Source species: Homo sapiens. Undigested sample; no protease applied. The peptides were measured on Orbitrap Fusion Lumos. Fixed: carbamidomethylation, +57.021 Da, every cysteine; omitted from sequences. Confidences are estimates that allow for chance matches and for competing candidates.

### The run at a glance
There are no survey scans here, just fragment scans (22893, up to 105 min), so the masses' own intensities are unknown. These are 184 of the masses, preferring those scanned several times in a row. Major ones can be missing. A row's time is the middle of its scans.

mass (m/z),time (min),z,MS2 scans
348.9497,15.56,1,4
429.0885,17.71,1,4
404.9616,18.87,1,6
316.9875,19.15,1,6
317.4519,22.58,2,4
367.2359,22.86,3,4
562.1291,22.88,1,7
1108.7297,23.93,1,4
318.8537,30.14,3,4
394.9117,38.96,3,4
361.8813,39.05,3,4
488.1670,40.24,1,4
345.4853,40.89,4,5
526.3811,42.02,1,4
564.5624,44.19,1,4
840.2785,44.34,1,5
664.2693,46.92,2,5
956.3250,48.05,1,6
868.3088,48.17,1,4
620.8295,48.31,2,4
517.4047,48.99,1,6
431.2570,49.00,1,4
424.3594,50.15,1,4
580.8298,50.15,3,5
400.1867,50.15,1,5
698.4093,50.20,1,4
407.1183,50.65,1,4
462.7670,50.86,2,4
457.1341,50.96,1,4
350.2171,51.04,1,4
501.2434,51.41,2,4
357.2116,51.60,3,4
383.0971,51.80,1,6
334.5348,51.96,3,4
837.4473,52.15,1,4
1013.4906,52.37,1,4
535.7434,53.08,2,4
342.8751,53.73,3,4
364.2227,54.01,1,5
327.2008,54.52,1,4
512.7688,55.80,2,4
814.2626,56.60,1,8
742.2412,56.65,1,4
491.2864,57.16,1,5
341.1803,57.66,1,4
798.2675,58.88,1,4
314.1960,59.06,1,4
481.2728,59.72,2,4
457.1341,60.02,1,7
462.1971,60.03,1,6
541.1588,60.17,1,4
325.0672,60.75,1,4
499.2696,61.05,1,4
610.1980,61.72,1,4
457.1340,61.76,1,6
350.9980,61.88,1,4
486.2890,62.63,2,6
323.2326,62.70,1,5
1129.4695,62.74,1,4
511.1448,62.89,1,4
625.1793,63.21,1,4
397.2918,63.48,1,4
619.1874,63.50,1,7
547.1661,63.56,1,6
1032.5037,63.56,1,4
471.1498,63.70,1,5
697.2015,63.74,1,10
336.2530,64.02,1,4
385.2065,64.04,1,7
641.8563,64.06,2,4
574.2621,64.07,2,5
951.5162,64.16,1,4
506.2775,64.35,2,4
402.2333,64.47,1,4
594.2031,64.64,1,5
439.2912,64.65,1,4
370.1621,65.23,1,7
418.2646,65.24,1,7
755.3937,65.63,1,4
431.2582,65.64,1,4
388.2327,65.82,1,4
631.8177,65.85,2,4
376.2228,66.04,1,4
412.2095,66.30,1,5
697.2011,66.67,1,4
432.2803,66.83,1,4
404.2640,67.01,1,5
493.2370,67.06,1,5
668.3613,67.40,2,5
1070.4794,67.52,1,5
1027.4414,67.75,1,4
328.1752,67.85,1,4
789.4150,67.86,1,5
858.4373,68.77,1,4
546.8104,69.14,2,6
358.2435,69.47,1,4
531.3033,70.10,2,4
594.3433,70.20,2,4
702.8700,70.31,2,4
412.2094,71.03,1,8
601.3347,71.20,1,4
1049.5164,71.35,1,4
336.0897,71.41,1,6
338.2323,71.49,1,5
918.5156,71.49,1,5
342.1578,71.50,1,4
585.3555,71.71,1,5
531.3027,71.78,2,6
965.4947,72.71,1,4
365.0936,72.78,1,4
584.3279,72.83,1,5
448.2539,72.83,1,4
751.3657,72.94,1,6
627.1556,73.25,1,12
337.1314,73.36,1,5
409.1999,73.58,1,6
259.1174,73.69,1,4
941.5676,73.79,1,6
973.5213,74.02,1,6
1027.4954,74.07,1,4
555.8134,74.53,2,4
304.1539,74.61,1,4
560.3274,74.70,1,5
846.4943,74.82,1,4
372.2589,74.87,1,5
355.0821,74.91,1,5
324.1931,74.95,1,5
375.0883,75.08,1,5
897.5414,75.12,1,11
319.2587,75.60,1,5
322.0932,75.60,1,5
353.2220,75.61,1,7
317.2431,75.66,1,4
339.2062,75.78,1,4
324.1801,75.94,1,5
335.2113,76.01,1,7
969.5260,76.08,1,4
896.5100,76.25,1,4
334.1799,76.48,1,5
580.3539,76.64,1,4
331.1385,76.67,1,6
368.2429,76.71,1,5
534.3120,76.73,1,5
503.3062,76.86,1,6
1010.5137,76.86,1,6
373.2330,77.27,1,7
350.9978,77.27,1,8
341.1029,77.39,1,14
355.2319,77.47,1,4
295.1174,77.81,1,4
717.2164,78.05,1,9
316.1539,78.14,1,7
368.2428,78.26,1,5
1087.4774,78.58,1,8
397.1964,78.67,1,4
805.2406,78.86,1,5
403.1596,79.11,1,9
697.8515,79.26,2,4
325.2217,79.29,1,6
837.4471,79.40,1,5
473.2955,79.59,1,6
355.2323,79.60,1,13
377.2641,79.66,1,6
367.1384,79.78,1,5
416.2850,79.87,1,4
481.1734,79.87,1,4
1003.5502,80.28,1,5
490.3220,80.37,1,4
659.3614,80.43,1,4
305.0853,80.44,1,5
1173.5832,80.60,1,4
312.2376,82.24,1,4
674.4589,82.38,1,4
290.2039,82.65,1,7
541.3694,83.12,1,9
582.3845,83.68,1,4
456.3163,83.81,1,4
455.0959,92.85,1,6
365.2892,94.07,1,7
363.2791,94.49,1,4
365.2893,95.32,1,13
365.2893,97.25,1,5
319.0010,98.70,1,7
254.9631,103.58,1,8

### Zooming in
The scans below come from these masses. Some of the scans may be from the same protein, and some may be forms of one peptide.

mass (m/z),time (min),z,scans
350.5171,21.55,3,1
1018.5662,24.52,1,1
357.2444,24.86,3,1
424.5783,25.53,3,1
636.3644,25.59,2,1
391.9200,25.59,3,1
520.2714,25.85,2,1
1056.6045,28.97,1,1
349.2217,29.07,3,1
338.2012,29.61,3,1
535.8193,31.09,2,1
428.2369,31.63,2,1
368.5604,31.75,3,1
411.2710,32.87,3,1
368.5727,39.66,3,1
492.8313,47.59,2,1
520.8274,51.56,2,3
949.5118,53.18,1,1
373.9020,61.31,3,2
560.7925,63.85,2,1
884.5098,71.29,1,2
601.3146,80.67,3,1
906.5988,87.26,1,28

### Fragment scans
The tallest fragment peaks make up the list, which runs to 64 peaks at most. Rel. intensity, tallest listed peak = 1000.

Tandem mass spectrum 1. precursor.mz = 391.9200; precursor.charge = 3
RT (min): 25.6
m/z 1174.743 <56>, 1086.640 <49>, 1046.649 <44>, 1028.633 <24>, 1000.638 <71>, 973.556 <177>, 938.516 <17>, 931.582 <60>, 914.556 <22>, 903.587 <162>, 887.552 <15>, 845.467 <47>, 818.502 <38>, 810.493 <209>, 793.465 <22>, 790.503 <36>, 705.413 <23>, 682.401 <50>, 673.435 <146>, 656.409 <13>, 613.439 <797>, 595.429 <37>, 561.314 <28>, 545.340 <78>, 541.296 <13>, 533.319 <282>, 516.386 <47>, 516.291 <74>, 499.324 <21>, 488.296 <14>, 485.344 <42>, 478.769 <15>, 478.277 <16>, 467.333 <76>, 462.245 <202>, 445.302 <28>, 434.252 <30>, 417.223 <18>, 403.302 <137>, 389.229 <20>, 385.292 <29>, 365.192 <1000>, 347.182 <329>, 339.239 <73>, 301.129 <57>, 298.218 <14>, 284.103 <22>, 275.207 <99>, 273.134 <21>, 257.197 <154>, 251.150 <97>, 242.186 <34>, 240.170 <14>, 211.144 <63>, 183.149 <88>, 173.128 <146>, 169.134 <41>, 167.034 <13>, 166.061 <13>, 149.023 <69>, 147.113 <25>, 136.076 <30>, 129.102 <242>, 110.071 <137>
Fragment matches:
147.113,y1 +K
275.207,y2 +K
403.302,y3 +K
516.386,y4 +I
613.439,y5 +P
251.150,b2 +HL
365.192,b3 +N
462.245,b4 +P
561.314,b5 +V
129.102,y1-H2O
257.197,y2-H2O
385.292,y3-H2O
347.182,b3-H2O
434.252,a4
533.319,a5
183.149,int(PI-CO)
211.144,int(PI)
242.186,int(IK)
339.239,int(PIK)
467.333,int(PIKK)
110.071,H immonium
Call: HLNPVPIKKK [confident, 99%]
From: Putative protein T-ENOL (CDIPTOSP, P0DO92)

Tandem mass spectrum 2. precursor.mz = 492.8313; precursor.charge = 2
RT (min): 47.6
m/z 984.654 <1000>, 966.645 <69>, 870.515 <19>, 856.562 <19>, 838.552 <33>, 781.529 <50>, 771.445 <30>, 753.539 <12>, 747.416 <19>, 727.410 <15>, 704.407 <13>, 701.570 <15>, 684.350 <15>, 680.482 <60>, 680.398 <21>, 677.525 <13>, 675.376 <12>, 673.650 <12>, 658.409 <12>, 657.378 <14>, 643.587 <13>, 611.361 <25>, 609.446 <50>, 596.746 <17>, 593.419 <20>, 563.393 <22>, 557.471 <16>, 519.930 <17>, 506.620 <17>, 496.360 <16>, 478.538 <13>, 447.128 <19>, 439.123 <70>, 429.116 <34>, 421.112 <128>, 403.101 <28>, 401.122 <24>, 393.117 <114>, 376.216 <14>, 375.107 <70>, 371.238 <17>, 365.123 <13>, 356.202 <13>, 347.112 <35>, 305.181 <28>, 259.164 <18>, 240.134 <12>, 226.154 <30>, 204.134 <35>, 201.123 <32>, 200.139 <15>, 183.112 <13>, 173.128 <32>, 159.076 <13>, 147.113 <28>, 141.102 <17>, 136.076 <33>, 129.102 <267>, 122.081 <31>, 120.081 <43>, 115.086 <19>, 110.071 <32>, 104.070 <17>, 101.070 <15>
Fragment matches:
147.113,y1 +K
204.134,y2 +G
305.181,y3 +T
376.216,y4 +A
496.360,b4
609.446,b5 +I
680.482,b6 +A
781.529,b7 +T
838.552,b8 +G
129.102,y1-H2O
753.539,a7
984.654,prec
Call: RLLLIATGK [fairly confident, 90%]
From: Anillin (ANLN, Q9NQW6)

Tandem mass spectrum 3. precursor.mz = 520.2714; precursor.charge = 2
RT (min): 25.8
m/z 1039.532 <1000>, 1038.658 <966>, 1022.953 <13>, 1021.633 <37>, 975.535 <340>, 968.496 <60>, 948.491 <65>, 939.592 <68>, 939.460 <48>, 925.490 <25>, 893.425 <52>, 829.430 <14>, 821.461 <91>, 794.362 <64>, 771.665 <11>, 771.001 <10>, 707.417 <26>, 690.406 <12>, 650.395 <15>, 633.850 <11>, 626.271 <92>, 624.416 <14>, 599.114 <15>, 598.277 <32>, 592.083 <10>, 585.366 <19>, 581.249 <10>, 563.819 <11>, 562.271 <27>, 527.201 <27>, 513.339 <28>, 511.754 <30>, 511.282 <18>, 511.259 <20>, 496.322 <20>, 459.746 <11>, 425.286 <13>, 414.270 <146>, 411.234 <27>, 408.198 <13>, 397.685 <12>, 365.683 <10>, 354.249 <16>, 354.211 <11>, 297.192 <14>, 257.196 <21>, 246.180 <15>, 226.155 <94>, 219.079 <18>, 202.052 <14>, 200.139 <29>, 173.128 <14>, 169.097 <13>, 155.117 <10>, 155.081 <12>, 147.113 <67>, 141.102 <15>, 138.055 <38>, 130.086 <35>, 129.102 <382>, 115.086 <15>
Fragment matches:
147.113,y1 +K
246.180,y2 +V
414.270,y4 +PA
513.339,y5 +V
650.395,y6 +H
707.417,y7 +G
354.211,y7++
821.461,y8 +N
411.234,y8++
968.496,y9 +M[Oxidation]
219.079,b2 +AM[Oxidation]
527.201,b5 +NGH
626.271,b6 +V
794.362,b8 +PA
397.685,b8++
893.425,b9 +V
129.102,y1-H2O
130.086,y1-NH3
155.081,b2-CH4SO
562.271,b6-CH4SO
829.430,b9-CH4SO
598.277,a6
511.259,prec-H2O++
511.754,prec-NH3++
1039.532,prec
Call: AM[Oxidation]NGHVPAVK [confident, 99%]
From: Ankyrin repeat and KH domain-containing protein 1 (ANKHD1, Q8IWZ3)

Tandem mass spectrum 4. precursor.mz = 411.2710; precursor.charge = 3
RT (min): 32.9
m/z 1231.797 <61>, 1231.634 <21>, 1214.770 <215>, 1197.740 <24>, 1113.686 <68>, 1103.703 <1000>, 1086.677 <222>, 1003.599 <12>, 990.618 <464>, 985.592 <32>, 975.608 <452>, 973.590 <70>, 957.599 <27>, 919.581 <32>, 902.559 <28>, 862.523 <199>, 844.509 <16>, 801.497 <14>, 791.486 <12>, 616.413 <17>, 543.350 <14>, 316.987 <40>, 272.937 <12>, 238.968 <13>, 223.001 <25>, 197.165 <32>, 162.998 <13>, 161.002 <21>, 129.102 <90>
Fragment matches:
616.413,y5
919.581,y7 +FR
990.618,y8 +A
1103.703,y9 +L
543.350,b9++
129.102,y1-H2O
902.559,y7-NH3
973.590,y8-NH3
1086.677,y9-NH3
1231.797,prec
Call: KLAFRTLVRK [confident, 99%]
From: tRNA-dihydrouridine(20a/20b) synthase [NAD(P)+]-like (DUS4L, O95620)

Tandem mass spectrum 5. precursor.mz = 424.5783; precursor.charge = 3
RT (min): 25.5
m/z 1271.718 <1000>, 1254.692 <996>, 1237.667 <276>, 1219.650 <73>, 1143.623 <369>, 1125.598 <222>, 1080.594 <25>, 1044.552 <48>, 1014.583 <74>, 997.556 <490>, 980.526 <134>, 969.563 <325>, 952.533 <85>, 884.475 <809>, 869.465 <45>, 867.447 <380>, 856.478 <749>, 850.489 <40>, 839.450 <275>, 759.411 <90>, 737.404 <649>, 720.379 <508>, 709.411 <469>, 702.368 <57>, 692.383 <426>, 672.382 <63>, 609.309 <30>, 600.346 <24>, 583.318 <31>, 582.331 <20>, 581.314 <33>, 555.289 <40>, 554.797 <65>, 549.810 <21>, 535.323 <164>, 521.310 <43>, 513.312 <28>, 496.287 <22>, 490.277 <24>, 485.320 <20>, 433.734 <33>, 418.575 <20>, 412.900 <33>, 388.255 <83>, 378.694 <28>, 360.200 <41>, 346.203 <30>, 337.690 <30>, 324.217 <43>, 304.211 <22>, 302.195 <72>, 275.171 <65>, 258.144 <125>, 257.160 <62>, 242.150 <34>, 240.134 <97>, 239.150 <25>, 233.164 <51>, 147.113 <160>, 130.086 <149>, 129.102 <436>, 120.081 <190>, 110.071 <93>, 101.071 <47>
Fragment matches:
147.113,y1 +K
275.171,y2 +Q
388.255,y3 +L
535.323,y4 +F
672.382,y5 +H
759.411,y6 +S
1044.552,y8 +RE
1143.623,y9 +V
513.312,b4
257.160,b4++
600.346,b5 +S
737.404,b6 +H
884.475,b7 +F
997.556,b8 +L
129.102,y1-H2O
130.086,y1-NH3
258.144,y2-NH3
496.287,b4-NH3
582.331,b5-H2O
583.318,b5-NH3
720.379,b6-NH3
360.200,b6-H2O++
867.447,b7-NH3
433.734,b7-H2O++
980.526,b8-NH3
490.277,b8-H2O++
554.797,b9-NH3++
485.320,a4
709.411,a6
856.478,a7
969.563,a8
418.575,prec-H2O+++
1271.718,prec
242.150,int(LQ)
101.071,Q immonium
110.071,H immonium
120.081,F immonium
Call: KVRESHFLQK [confident, 99%]
From: Protein KHNYN (KHNYN, O15037)

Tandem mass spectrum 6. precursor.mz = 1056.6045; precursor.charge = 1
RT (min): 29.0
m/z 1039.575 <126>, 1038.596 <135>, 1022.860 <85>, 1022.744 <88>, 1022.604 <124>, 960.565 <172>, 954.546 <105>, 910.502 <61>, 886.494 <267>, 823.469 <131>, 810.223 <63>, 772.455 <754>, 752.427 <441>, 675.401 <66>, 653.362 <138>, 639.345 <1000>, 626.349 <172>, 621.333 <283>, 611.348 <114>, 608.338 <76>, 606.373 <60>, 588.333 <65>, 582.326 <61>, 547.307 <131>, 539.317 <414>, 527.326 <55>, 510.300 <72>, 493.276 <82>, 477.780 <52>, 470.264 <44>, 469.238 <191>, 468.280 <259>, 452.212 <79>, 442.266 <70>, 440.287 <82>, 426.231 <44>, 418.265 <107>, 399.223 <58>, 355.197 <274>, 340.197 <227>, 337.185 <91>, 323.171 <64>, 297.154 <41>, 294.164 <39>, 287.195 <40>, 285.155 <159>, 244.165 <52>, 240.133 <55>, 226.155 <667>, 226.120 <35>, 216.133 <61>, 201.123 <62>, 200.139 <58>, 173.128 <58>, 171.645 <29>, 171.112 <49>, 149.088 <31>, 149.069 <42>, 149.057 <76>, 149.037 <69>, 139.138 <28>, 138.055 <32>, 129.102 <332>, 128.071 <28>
Fragment matches:
418.265,y4
547.307,y5 +E
675.401,y6 +K
772.455,y7 +P
886.494,y8 +N
171.112,b2 +AV
285.155,b3 +N
510.300,b5 +PK
639.345,b6 +E
752.427,b7 +I
823.469,b8 +A
910.502,b9 +S
129.102,y1-H2O
216.133,y2-H2O
493.276,b5-NH3
621.333,b6-H2O
611.348,a6
1038.596,prec-H2O
1039.575,prec-NH3
226.155,int(PK)
337.185,int(PKE-H2O)
340.197,int(NPK)
355.197,int(PKE)
442.266,int(KEIA)
468.280,int(PKEI)
469.238,int(NPKE)
539.317,int(PKEIA)
626.349,int(PKEIAS)
Call: AVNPKEIASK [confident, 99%]
From: Structural maintenance of chromosomes protein 4 (SMC4, Q9NTJ3)

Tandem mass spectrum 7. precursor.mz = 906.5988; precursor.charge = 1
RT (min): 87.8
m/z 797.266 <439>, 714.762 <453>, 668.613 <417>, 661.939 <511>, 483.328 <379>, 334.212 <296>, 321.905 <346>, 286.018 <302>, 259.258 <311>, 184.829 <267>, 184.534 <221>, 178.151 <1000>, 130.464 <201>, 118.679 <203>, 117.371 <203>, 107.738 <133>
Fragment matches:
483.328,b5
Call: KVAAIHRL-[Amidated] [doubtful, 35%]
From: Spermine oxidase (SMOX, Q9NWM0), if the peptide is right

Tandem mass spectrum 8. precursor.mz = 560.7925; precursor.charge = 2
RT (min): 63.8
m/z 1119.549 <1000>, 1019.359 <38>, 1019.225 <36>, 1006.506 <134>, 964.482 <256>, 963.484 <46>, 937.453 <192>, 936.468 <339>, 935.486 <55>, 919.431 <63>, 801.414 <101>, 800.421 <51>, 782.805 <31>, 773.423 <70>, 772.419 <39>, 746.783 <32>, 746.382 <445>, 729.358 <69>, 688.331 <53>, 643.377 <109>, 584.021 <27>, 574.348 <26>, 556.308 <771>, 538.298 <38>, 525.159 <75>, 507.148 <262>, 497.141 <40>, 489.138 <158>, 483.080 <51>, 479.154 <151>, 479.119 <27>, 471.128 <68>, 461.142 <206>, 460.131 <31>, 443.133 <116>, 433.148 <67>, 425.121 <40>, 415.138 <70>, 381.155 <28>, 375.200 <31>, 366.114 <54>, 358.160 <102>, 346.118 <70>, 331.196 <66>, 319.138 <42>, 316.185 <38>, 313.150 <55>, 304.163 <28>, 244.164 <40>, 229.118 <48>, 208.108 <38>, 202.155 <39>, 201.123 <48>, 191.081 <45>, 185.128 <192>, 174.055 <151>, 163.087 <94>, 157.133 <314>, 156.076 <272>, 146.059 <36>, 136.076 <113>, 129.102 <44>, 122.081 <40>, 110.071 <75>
Fragment matches: nothing assigned
Call: none found

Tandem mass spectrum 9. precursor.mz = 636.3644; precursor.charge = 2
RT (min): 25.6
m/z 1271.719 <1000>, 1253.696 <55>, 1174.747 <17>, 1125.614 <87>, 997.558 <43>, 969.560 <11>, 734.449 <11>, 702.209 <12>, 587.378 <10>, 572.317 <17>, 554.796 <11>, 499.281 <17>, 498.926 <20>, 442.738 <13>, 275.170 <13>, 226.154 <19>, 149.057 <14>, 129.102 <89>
Fragment matches:
275.170,y2 +QK
572.317,y9++
442.738,b7++
997.558,b8 +L
499.281,b8++
1125.614,b9 +Q
129.102,y1-H2O
554.796,b9-NH3++
969.560,a8
1271.719,prec
Call: KVRESHFLQK [fairly confident, 90%]
From: Protein KHNYN (KHNYN, O15037)

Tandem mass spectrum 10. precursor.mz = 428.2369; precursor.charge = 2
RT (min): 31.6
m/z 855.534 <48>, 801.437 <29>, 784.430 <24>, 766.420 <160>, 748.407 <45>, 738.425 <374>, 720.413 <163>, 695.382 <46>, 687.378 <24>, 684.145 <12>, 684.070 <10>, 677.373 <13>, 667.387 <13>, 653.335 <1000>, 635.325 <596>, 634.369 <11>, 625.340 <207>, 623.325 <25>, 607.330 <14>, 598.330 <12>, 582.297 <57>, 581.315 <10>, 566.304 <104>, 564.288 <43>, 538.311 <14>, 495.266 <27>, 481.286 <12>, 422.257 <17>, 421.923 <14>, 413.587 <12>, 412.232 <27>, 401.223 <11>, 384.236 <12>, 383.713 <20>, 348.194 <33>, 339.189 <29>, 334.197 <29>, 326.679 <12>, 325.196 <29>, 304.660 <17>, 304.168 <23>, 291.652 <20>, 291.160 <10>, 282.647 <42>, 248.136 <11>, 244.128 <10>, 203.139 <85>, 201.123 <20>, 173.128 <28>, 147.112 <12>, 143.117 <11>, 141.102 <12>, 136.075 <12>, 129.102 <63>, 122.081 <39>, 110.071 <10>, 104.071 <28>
Fragment matches: nothing assigned
Call: no reliable match

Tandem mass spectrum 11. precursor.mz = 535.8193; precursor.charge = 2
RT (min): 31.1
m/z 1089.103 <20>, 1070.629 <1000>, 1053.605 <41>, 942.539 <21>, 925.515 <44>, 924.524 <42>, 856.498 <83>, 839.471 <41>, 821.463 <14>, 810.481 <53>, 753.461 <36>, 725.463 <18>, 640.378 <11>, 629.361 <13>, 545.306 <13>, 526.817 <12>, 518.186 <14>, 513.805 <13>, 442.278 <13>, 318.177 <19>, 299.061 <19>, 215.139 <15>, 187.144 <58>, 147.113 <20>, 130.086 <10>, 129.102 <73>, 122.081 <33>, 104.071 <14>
Fragment matches:
147.113,y1 +K
318.177,y3 +GN
629.361,y6 +PTI
856.498,y8 +AR
215.139,b2 +TI
442.278,b4 +AR
640.378,b6 +PT
753.461,b7 +I
810.481,b8 +G
924.524,b9 +N
129.102,y1-H2O
130.086,y1-NH3
839.471,y8-NH3
187.144,a2
725.463,a7
526.817,prec-H2O++
1070.629,prec
Call: TIARPTIGNK [confident, 99%]
From: S-phase kinase-associated protein 2 (SKP2, Q13309)

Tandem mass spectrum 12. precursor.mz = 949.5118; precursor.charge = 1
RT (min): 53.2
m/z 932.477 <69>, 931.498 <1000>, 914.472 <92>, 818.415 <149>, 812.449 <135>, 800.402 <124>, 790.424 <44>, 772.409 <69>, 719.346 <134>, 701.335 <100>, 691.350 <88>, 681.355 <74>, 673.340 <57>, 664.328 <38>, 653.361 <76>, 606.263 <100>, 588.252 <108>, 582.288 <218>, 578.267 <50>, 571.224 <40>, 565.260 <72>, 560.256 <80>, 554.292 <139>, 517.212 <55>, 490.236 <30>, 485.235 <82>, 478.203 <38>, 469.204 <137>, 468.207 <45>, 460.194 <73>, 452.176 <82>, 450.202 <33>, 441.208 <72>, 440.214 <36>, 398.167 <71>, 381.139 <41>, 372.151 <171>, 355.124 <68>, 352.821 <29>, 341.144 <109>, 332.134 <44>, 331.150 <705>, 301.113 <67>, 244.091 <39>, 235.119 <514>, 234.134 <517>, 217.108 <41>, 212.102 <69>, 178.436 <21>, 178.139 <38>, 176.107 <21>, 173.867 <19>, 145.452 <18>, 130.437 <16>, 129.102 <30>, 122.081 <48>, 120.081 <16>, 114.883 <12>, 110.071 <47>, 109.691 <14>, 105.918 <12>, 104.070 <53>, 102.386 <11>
Fragment matches:
812.449,y8
235.119,b2 +HP
478.203,b4 +NE
606.263,b6 +GA
719.346,b7 +L
818.415,b8 +V
460.194,b4-H2O
517.212,b5-H2O
588.252,b6-H2O
701.335,b7-H2O
800.402,b8-H2O
578.267,a6
691.350,a7
790.424,a8
931.498,prec-H2O
932.477,prec-NH3
212.102,int(PN)
244.091,int(NE)
301.113,int(NEG)
341.144,int(PNE)
372.151,int(NEGA)
398.167,int(PNEG)
469.204,int(PNEGA)
582.288,int(PNEGAL)
110.071,H immonium
Call: HPNEGALVL [confident, 99%]
From: Phosphofurin acidic cluster sorting protein 1 (PACS1, Q6VY07)

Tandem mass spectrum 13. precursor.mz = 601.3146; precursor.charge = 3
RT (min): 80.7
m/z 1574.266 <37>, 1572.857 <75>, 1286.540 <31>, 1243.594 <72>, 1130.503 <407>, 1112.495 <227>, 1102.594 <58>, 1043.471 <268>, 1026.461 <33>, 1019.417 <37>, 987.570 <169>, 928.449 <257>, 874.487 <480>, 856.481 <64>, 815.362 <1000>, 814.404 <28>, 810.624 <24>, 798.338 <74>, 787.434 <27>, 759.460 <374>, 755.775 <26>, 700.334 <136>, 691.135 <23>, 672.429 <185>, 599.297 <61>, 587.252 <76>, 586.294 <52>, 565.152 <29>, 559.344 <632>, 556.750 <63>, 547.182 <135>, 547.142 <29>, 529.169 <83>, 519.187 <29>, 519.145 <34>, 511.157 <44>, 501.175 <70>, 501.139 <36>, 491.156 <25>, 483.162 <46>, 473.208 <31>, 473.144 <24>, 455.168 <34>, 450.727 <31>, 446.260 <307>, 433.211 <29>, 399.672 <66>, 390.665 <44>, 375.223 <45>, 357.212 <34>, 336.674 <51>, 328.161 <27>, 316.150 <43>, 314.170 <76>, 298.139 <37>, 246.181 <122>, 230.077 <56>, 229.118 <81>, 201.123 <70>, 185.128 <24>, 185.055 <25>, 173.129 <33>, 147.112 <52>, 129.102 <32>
Fragment matches:
147.112,y1 +K
246.181,y2 +V
375.223,y3 +E
446.260,y4 +A
559.344,y5 +I
672.429,y6 +I
759.460,y7 +S
874.487,y8 +D
987.570,y9 +L
1102.594,y10 +D
1572.857,y14
230.077,b2 +DN
473.208,b4 +SR
587.252,b5 +N
700.334,b6 +L
815.362,b7 +D
928.449,b8 +L
1043.471,b9 +D
1130.503,b10 +S
1243.594,b11 +I
129.102,y1-H2O
357.212,y3-H2O
856.481,y8-H2O
798.338,b7-NH3
399.672,b7-NH3++
1112.495,b10-H2O
556.750,b10-H2O++
173.129,int(SI-CO)
185.128,int(IA)
201.123,int(SI)
229.118,int(LD)
298.139,int(LDS-H2O)
314.170,int(IAE)
316.150,int(LDS)
Call: DNSRNLDLDSIIAEVK [leaning, 75%]; DNNRSLDLDSIIAEVK [doubtful, 25%]
The evidence is split between these peptides.
From: Keratin, type II cytoskeletal 2 epidermal (KRT2, P35908) (or a close relative), if the peptide is right

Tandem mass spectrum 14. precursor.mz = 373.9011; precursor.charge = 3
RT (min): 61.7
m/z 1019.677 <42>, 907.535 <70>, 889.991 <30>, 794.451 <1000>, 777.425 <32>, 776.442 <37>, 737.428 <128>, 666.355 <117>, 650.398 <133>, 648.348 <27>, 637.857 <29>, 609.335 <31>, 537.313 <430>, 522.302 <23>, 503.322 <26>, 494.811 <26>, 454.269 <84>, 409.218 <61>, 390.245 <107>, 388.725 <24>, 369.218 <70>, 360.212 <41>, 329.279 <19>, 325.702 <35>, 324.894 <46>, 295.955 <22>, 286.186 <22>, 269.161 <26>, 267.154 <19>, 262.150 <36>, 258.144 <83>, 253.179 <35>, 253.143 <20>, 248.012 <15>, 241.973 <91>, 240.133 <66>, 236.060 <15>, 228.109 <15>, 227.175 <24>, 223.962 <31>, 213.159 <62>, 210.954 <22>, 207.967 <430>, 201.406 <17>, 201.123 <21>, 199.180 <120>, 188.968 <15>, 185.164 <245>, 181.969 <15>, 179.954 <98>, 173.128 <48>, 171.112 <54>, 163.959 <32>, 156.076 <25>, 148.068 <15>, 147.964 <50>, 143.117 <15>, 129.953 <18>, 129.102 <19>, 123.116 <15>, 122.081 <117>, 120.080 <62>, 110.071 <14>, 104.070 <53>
Fragment matches:
390.245,y3 +SRK
537.313,y4 +F
269.161,y4++
650.398,y5 +L
325.702,y5++
737.428,y6 +S
369.218,y6++
794.451,y7 +G
907.535,y8 +L
454.269,y8++
213.159,b2 +VL
129.102,y1-H2O
286.186,y2-NH3
360.212,y6-H2O++
776.442,y7-H2O
777.425,y7-NH3
388.725,y7-H2O++
185.164,a2
143.117,int(LG-CO)
171.112,int(LG)
173.128,int(SL-CO)
199.180,int(LL-CO)
201.123,int(SL)
227.175,int(LL)
240.133,int(LGS-H2O)
258.144,int(LGS)
120.080,F immonium
Call: VLLGSLFSRK [confident, 99%]
From: Bcl-2-like protein 1 (BCL2L1, Q07817)

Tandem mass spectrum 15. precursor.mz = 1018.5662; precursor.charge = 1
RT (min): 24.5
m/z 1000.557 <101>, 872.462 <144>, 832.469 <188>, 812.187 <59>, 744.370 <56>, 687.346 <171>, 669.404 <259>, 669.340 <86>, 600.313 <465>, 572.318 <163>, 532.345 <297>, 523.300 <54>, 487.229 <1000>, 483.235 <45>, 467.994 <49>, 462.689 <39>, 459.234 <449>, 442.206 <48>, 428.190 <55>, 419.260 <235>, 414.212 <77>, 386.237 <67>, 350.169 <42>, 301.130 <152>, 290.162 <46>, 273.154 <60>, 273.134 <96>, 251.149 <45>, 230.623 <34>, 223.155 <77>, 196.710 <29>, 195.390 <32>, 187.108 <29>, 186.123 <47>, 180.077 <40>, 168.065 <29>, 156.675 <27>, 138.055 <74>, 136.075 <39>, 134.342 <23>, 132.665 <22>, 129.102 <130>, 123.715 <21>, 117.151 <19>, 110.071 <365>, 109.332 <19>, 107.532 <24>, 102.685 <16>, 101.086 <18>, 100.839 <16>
Fragment matches:
419.260,y4
532.345,y5 +I
669.404,y6 +H
832.469,y7 +Y
187.108,b2 +SV
350.169,b3 +Y
487.229,b4 +H
600.313,b5 +I
687.346,b6 +S
744.370,b7 +G
872.462,b8 +K
129.102,y1-H2O
669.340,b6-H2O
459.234,a4
572.318,a5
1000.557,prec-H2O
186.123,int(GK)
223.155,int(HI-CO)
251.149,int(HI)
273.134,int(YH-CO)
273.154,int(SGK)
301.130,int(YH)
386.237,int(ISGK)
414.212,int(YHI)
110.071,H immonium
136.075,Y immonium
Call: SVYHISGKK [confident, 99%]
From: Structural maintenance of chromosomes protein 4 (SMC4, Q9NTJ3)

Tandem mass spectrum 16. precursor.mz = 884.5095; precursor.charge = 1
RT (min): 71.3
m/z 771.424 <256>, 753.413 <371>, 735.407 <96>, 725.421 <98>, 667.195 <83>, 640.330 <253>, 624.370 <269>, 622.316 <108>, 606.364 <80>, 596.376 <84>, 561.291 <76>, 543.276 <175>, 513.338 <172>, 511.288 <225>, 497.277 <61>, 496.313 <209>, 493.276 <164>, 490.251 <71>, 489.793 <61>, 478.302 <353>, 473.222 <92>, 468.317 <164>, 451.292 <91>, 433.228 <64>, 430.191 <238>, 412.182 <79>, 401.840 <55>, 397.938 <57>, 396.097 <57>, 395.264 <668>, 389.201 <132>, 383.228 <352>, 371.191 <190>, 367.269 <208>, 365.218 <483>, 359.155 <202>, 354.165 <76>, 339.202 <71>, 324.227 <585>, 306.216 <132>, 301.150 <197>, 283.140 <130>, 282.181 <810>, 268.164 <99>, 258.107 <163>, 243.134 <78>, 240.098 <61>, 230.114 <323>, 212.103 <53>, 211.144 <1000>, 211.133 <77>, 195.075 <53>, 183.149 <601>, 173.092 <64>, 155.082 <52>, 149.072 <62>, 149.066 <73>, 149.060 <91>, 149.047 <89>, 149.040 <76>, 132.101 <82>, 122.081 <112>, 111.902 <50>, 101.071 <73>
Fragment matches:
132.101,y1 +L
389.201,y3 +QE
490.251,y4 +T
561.291,y5 +A
771.424,y7 +PI
211.144,b2 +LP
324.227,b3 +I
395.264,b4 +A
496.313,b5 +T
624.370,b6 +Q
753.413,b7 +E
243.134,y2-H2O
371.191,y3-H2O
473.222,y4-NH3
543.276,y5-H2O
478.302,b5-H2O
606.364,b6-H2O
735.407,b7-H2O
183.149,a2
367.269,a4
468.317,a5
596.376,a6
725.421,a7
155.082,int(AT-H2O)
173.092,int(AT)
212.103,int(TQ-H2O)
230.114,int(TQ)
240.098,int(QE-H2O)
258.107,int(QE)
282.181,int(PIA)
283.140,int(ATQ-H2O)
301.150,int(ATQ)
359.155,int(TQE)
383.228,int(PIAT)
430.191,int(ATQE)
511.288,int(PIATQ)
640.330,int(PIATQE)
101.071,Q immonium
Call: LPIATQEL [confident, 99%]
From: Extended synaptotagmin-2 (ESYT2, A0FGR8)

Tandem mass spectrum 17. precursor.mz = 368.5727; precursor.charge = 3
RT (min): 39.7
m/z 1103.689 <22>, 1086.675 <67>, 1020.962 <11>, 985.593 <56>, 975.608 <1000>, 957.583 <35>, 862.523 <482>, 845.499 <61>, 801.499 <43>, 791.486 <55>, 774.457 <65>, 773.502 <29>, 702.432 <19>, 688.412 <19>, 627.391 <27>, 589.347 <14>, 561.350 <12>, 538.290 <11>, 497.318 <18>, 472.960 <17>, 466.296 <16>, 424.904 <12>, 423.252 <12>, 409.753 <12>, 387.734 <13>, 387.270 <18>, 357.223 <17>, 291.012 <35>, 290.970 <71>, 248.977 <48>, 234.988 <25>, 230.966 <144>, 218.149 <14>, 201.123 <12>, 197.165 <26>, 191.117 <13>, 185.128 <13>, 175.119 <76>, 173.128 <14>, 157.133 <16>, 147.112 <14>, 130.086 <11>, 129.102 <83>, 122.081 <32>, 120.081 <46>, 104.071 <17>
Against scan 4, this peptide measures about 128.09 Da lighter. Moved by the same mass: that scan's y7 to 791.486 (y6 here), y8 to 862.523 (y7 here), y9 to 975.608 (y8 here).
Fragment matches:
175.119,y1 +R
387.270,y3 +LV
791.486,y6 +FRT
862.523,y7 +A
975.608,y8 +L
627.391,y5-NH3
774.457,y6-NH3
387.734,y6-NH3++
845.499,y7-NH3
423.252,y7-NH3++
157.133,int(LA-CO)
185.128,int(LA)
120.081,F immonium
Call: KLAFRTLVR [confident, 99%]
From: tRNA-dihydrouridine(20a/20b) synthase [NAD(P)+]-like (DUS4L, O95620)

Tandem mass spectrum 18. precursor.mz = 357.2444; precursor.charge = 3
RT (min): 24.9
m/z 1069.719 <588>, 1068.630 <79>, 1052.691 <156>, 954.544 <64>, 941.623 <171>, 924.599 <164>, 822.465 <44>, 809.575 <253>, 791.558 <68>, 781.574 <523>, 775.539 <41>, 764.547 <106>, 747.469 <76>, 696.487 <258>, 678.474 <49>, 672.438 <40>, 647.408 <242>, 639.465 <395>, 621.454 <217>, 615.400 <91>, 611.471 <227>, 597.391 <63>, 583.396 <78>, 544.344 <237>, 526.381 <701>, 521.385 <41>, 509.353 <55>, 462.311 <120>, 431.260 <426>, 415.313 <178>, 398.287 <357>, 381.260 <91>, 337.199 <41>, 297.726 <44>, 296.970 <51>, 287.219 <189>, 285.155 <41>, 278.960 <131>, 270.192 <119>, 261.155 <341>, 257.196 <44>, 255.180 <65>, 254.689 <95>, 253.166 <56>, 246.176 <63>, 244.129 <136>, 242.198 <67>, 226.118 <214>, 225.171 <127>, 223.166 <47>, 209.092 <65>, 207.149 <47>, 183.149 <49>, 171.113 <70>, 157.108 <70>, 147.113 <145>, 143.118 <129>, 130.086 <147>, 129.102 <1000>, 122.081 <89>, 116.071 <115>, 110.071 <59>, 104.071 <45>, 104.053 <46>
Fragment matches:
147.113,y1 +K
261.155,y2 +N
431.260,y4 +GI
544.344,y5 +L
672.438,y6 +K
270.192,b2 +RL
398.287,b3 +K
526.381,b4 +K
639.465,b5 +L
696.487,b6 +G
809.575,b7 +I
462.311,b8++ +N
129.102,y1-H2O
130.086,y1-NH3
244.129,y2-NH3
253.166,b2-NH3
381.260,b3-NH3
509.353,b4-NH3
254.689,b4-H2O++
255.180,b4-NH3++
621.454,b5-H2O
678.474,b6-H2O
791.558,b7-H2O
242.198,a2
611.471,a5
781.574,a7
1069.719,prec
143.118,int(LG-CO)
171.113,int(LG)
257.196,int(KK)
285.155,int(GIN)
Call: RLKKLGINK [confident, 99%]
From: Monofunctional C1-tetrahydrofolate synthase, mitochondrial (MTHFD1L, Q6UB35)

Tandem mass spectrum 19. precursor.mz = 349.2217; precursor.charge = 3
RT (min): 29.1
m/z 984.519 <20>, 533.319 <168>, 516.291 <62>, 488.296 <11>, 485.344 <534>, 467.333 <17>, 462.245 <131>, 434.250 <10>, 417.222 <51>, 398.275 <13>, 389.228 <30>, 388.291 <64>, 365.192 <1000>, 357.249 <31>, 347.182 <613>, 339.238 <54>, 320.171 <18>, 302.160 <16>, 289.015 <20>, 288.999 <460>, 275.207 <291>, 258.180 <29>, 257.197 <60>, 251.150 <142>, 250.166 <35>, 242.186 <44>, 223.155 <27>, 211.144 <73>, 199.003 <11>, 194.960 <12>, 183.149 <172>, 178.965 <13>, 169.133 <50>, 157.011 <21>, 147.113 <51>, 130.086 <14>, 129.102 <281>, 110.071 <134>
Against scan 1, the neutral mass is about 128.09 Da lighter. Shared peaks include that scan's b2, b3, b4, y1 and y2. Shifted by that mass: that scan's y4 to 388.291 (y3 here), y5 to 485.344 (y4 here).
Fragment matches:
147.113,y1 +K
275.207,y2 +K
388.291,y3 +I
485.344,y4 +P
251.150,b2 +HL
365.192,b3 +N
462.245,b4 +P
129.102,y1-H2O
130.086,y1-NH3
257.197,y2-H2O
258.180,y2-NH3
467.333,y4-H2O
347.182,b3-H2O
223.155,a2
434.250,a4
183.149,int(PI-CO)
211.144,int(PI)
242.186,int(IK)
339.238,int(PIK)
110.071,H immonium
Call: HLNPVPIKK [confident, 99%]
From: Putative protein T-ENOL (CDIPTOSP, P0DO92)

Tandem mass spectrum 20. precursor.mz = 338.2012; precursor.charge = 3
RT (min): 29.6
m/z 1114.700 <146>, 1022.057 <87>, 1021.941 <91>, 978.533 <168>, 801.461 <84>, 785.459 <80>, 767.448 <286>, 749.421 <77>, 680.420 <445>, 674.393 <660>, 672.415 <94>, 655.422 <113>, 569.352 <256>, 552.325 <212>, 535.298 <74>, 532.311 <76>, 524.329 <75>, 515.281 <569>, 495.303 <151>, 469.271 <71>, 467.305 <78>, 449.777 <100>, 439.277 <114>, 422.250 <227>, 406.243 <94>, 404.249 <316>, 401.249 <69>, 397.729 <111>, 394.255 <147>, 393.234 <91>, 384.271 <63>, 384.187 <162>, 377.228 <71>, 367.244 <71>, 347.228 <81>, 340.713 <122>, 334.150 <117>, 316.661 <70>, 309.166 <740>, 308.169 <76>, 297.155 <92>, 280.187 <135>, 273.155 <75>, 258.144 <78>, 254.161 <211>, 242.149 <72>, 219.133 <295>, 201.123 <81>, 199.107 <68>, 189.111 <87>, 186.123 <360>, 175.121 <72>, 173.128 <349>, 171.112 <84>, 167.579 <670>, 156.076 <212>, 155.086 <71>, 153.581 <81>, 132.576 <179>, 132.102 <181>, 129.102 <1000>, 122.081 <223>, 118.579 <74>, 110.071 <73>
Fragment matches:
132.102,y1 +L
219.133,y2 +S
347.228,y3 +K
404.249,y4 +G
532.311,y5 +Q
401.249,y7++ +RL
449.777,y8++ +P
201.123,y2-H2O
515.281,y5-NH3
258.144,y5-NH3++
Call: NPRLQGKSL [confident, 99%]
From: Rho GTPase-activating protein 32 (ARHGAP32, A7KAX9)

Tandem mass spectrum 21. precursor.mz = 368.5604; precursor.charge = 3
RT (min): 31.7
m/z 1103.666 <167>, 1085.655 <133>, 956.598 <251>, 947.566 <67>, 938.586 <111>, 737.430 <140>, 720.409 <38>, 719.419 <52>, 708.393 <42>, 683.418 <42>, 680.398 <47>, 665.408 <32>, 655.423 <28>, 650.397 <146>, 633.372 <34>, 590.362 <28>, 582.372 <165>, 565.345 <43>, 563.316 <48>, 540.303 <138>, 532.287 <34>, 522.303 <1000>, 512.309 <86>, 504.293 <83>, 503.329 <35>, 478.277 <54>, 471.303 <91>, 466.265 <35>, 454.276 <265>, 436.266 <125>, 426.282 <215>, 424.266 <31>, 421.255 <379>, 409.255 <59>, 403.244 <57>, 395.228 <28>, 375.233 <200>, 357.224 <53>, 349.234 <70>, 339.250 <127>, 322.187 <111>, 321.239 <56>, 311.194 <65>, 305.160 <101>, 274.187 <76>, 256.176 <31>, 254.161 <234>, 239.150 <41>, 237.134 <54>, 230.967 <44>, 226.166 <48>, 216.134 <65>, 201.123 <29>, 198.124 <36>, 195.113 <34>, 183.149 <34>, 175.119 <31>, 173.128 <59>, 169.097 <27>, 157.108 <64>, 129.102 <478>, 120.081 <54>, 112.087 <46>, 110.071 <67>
Fragment matches:
322.187,y2 +RF
421.255,y3 +V
522.303,y4 +T
650.397,y5 +K
737.430,y6 +S
947.566,y8 +PL
254.161,b2 +RP
454.276,b4 +LS
582.372,b5 +K
683.418,b6 +T
938.586,b8 +VR
305.160,y2-NH3
504.293,y4-H2O
633.372,y5-NH3
719.419,y6-H2O
720.409,y6-NH3
237.134,b2-NH3
349.234,b3-H2O
175.119,b3-H2O++
436.266,b4-H2O
565.345,b5-NH3
665.408,b6-H2O
226.166,a2
339.250,a3
426.282,a4
655.423,a6
1103.666,prec
173.128,int(LS-CO)
198.124,int(SK-H2O)
201.123,int(LS)
216.134,int(SK)
357.224,int(TVR)
112.087,R-NH3 immonium
120.081,F immonium
Call: RPLSKTVRF [confident, 99%]
From: Small ribosomal subunit protein uS17 (RPS11, P62280)
Apparently also in the isolation window: RVFHPAFTK (3+, m/z 368.21): b2 256.176, y3 395.228, b3 403.244, y4 466.265, b4 540.303, y5 563.316, b6 708.393

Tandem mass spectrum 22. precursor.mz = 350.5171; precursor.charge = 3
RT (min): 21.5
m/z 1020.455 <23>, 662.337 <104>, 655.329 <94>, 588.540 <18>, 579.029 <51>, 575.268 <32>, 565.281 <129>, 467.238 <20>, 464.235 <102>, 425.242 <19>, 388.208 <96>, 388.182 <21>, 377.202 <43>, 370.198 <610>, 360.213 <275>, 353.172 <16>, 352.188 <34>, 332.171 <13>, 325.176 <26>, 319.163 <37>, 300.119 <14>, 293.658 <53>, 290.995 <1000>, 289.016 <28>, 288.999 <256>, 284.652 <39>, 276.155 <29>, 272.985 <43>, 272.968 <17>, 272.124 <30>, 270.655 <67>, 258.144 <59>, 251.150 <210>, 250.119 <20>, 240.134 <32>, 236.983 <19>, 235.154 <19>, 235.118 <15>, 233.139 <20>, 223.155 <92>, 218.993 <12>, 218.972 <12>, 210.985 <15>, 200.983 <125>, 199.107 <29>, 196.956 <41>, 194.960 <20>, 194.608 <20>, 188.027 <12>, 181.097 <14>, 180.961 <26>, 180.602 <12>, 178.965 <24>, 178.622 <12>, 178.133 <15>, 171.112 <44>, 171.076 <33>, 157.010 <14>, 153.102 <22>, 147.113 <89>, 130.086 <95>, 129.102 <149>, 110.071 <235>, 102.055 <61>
Fragment matches:
147.113,y1 +K
276.155,y2 +E
377.202,y3 +T
464.235,y4 +S
565.281,y5 +T
662.337,y6 +P
251.150,b2 +HL
388.208,b3 +H
194.608,b3++
293.658,b5++ +PT
129.102,y1-H2O
130.086,y1-NH3
258.144,y2-H2O
233.139,b2-H2O
370.198,b3-H2O
284.652,b5-H2O++
655.329,b6-H2O
223.155,a2
360.213,a3
171.112,int(PT-CO)
181.097,int(PT-H2O)
199.107,int(PT)
235.118,int(HP)
102.055,E immonium
110.071,H immonium
Call: HLHPTSTEK [confident, 99%]
From: Phospholipid-transporting ATPase IF (ATP11B, Q9Y2G3)

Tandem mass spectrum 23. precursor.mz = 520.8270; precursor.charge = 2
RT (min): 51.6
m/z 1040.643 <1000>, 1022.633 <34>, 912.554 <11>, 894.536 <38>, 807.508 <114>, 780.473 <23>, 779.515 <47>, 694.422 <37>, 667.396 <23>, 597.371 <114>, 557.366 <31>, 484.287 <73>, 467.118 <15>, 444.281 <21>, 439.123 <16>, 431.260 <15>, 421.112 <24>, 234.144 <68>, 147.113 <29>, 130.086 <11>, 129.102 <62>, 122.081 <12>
Fragment matches:
147.113,y1 +K
234.144,y2 +S
444.281,y4 +PI
557.366,y5 +L
484.287,b4
597.371,b5 +L
694.422,b6 +P
807.508,b7 +I
894.536,b8 +S
129.102,y1-H2O
130.086,y1-NH3
779.515,a7
1040.643,prec
Call: RLVDLPISK [confident, 99%]
From: E3 ubiquitin-protein ligase HECTD1 (HECTD1, Q9ULT8)

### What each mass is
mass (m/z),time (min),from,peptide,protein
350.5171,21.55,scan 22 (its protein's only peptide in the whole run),HLHPTSTEK,ATP11B (rests on one peptide)
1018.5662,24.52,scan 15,SVYHISGKK,SMC4
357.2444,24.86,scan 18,RLKKLGINK,MTHFD1L
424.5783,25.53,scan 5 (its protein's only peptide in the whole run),KVRESHFLQK,KHNYN (rests on one peptide)
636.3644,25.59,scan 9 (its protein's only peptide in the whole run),KVRESHFLQK,KHNYN (rests on one peptide)
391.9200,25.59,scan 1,HLNPVPIKKK,CDIPTOSP
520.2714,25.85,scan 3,AM[Oxidation]NGHVPAVK,ANKHD1
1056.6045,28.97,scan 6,AVNPKEIASK,SMC4
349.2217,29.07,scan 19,HLNPVPIKK,CDIPTOSP
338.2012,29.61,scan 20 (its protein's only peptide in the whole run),NPRLQGKSL,ARHGAP32 (rests on one peptide)
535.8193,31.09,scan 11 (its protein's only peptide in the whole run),TIARPTIGNK,SKP2 (rests on one peptide)
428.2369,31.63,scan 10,not assigned,-
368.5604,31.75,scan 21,RPLSKTVRF,RPS11
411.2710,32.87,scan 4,KLAFRTLVRK,DUS4L
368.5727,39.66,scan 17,KLAFRTLVR,DUS4L
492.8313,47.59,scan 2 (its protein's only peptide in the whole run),RLLLIATGK,ANLN (rests on one peptide)
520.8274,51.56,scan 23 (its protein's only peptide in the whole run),RLVDLPISK,HECTD1 (rests on one peptide)
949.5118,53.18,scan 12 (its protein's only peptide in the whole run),HPNEGALVL,PACS1 (rests on one peptide)
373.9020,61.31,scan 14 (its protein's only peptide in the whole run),VLLGSLFSRK,BCL2L1 (rests on one peptide)
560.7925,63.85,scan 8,not assigned,-
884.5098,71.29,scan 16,LPIATQEL,ESYT2
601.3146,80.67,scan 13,DNSRNLDLDSIIAEVK (uncertain),"KRT2 (or a close relative), if the peptide is right"
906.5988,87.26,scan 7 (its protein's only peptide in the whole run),KVAAIHRL-[Amidated] (only a guess),"SMOX, if the peptide is right (rests on one peptide)"

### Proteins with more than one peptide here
- Scans 1 and 19: 2 peptides of Putative protein T-ENOL (CDIPTOSP, P0DO92). These scans cover residues 56-65 of its 83 residues.
- Scans 4 and 17: 2 peptides of tRNA-dihydrouridine(20a/20b) synthase [NAD(P)+]-like (DUS4L, O95620). These scans cover residues 39-48 of its 317 residues.
- Scans 6 and 15: 2 peptides of Structural maintenance of chromosomes protein 4 (SMC4, Q9NTJ3). These scans cover residues 195-203 and 1276-1285 of its 1288 residues.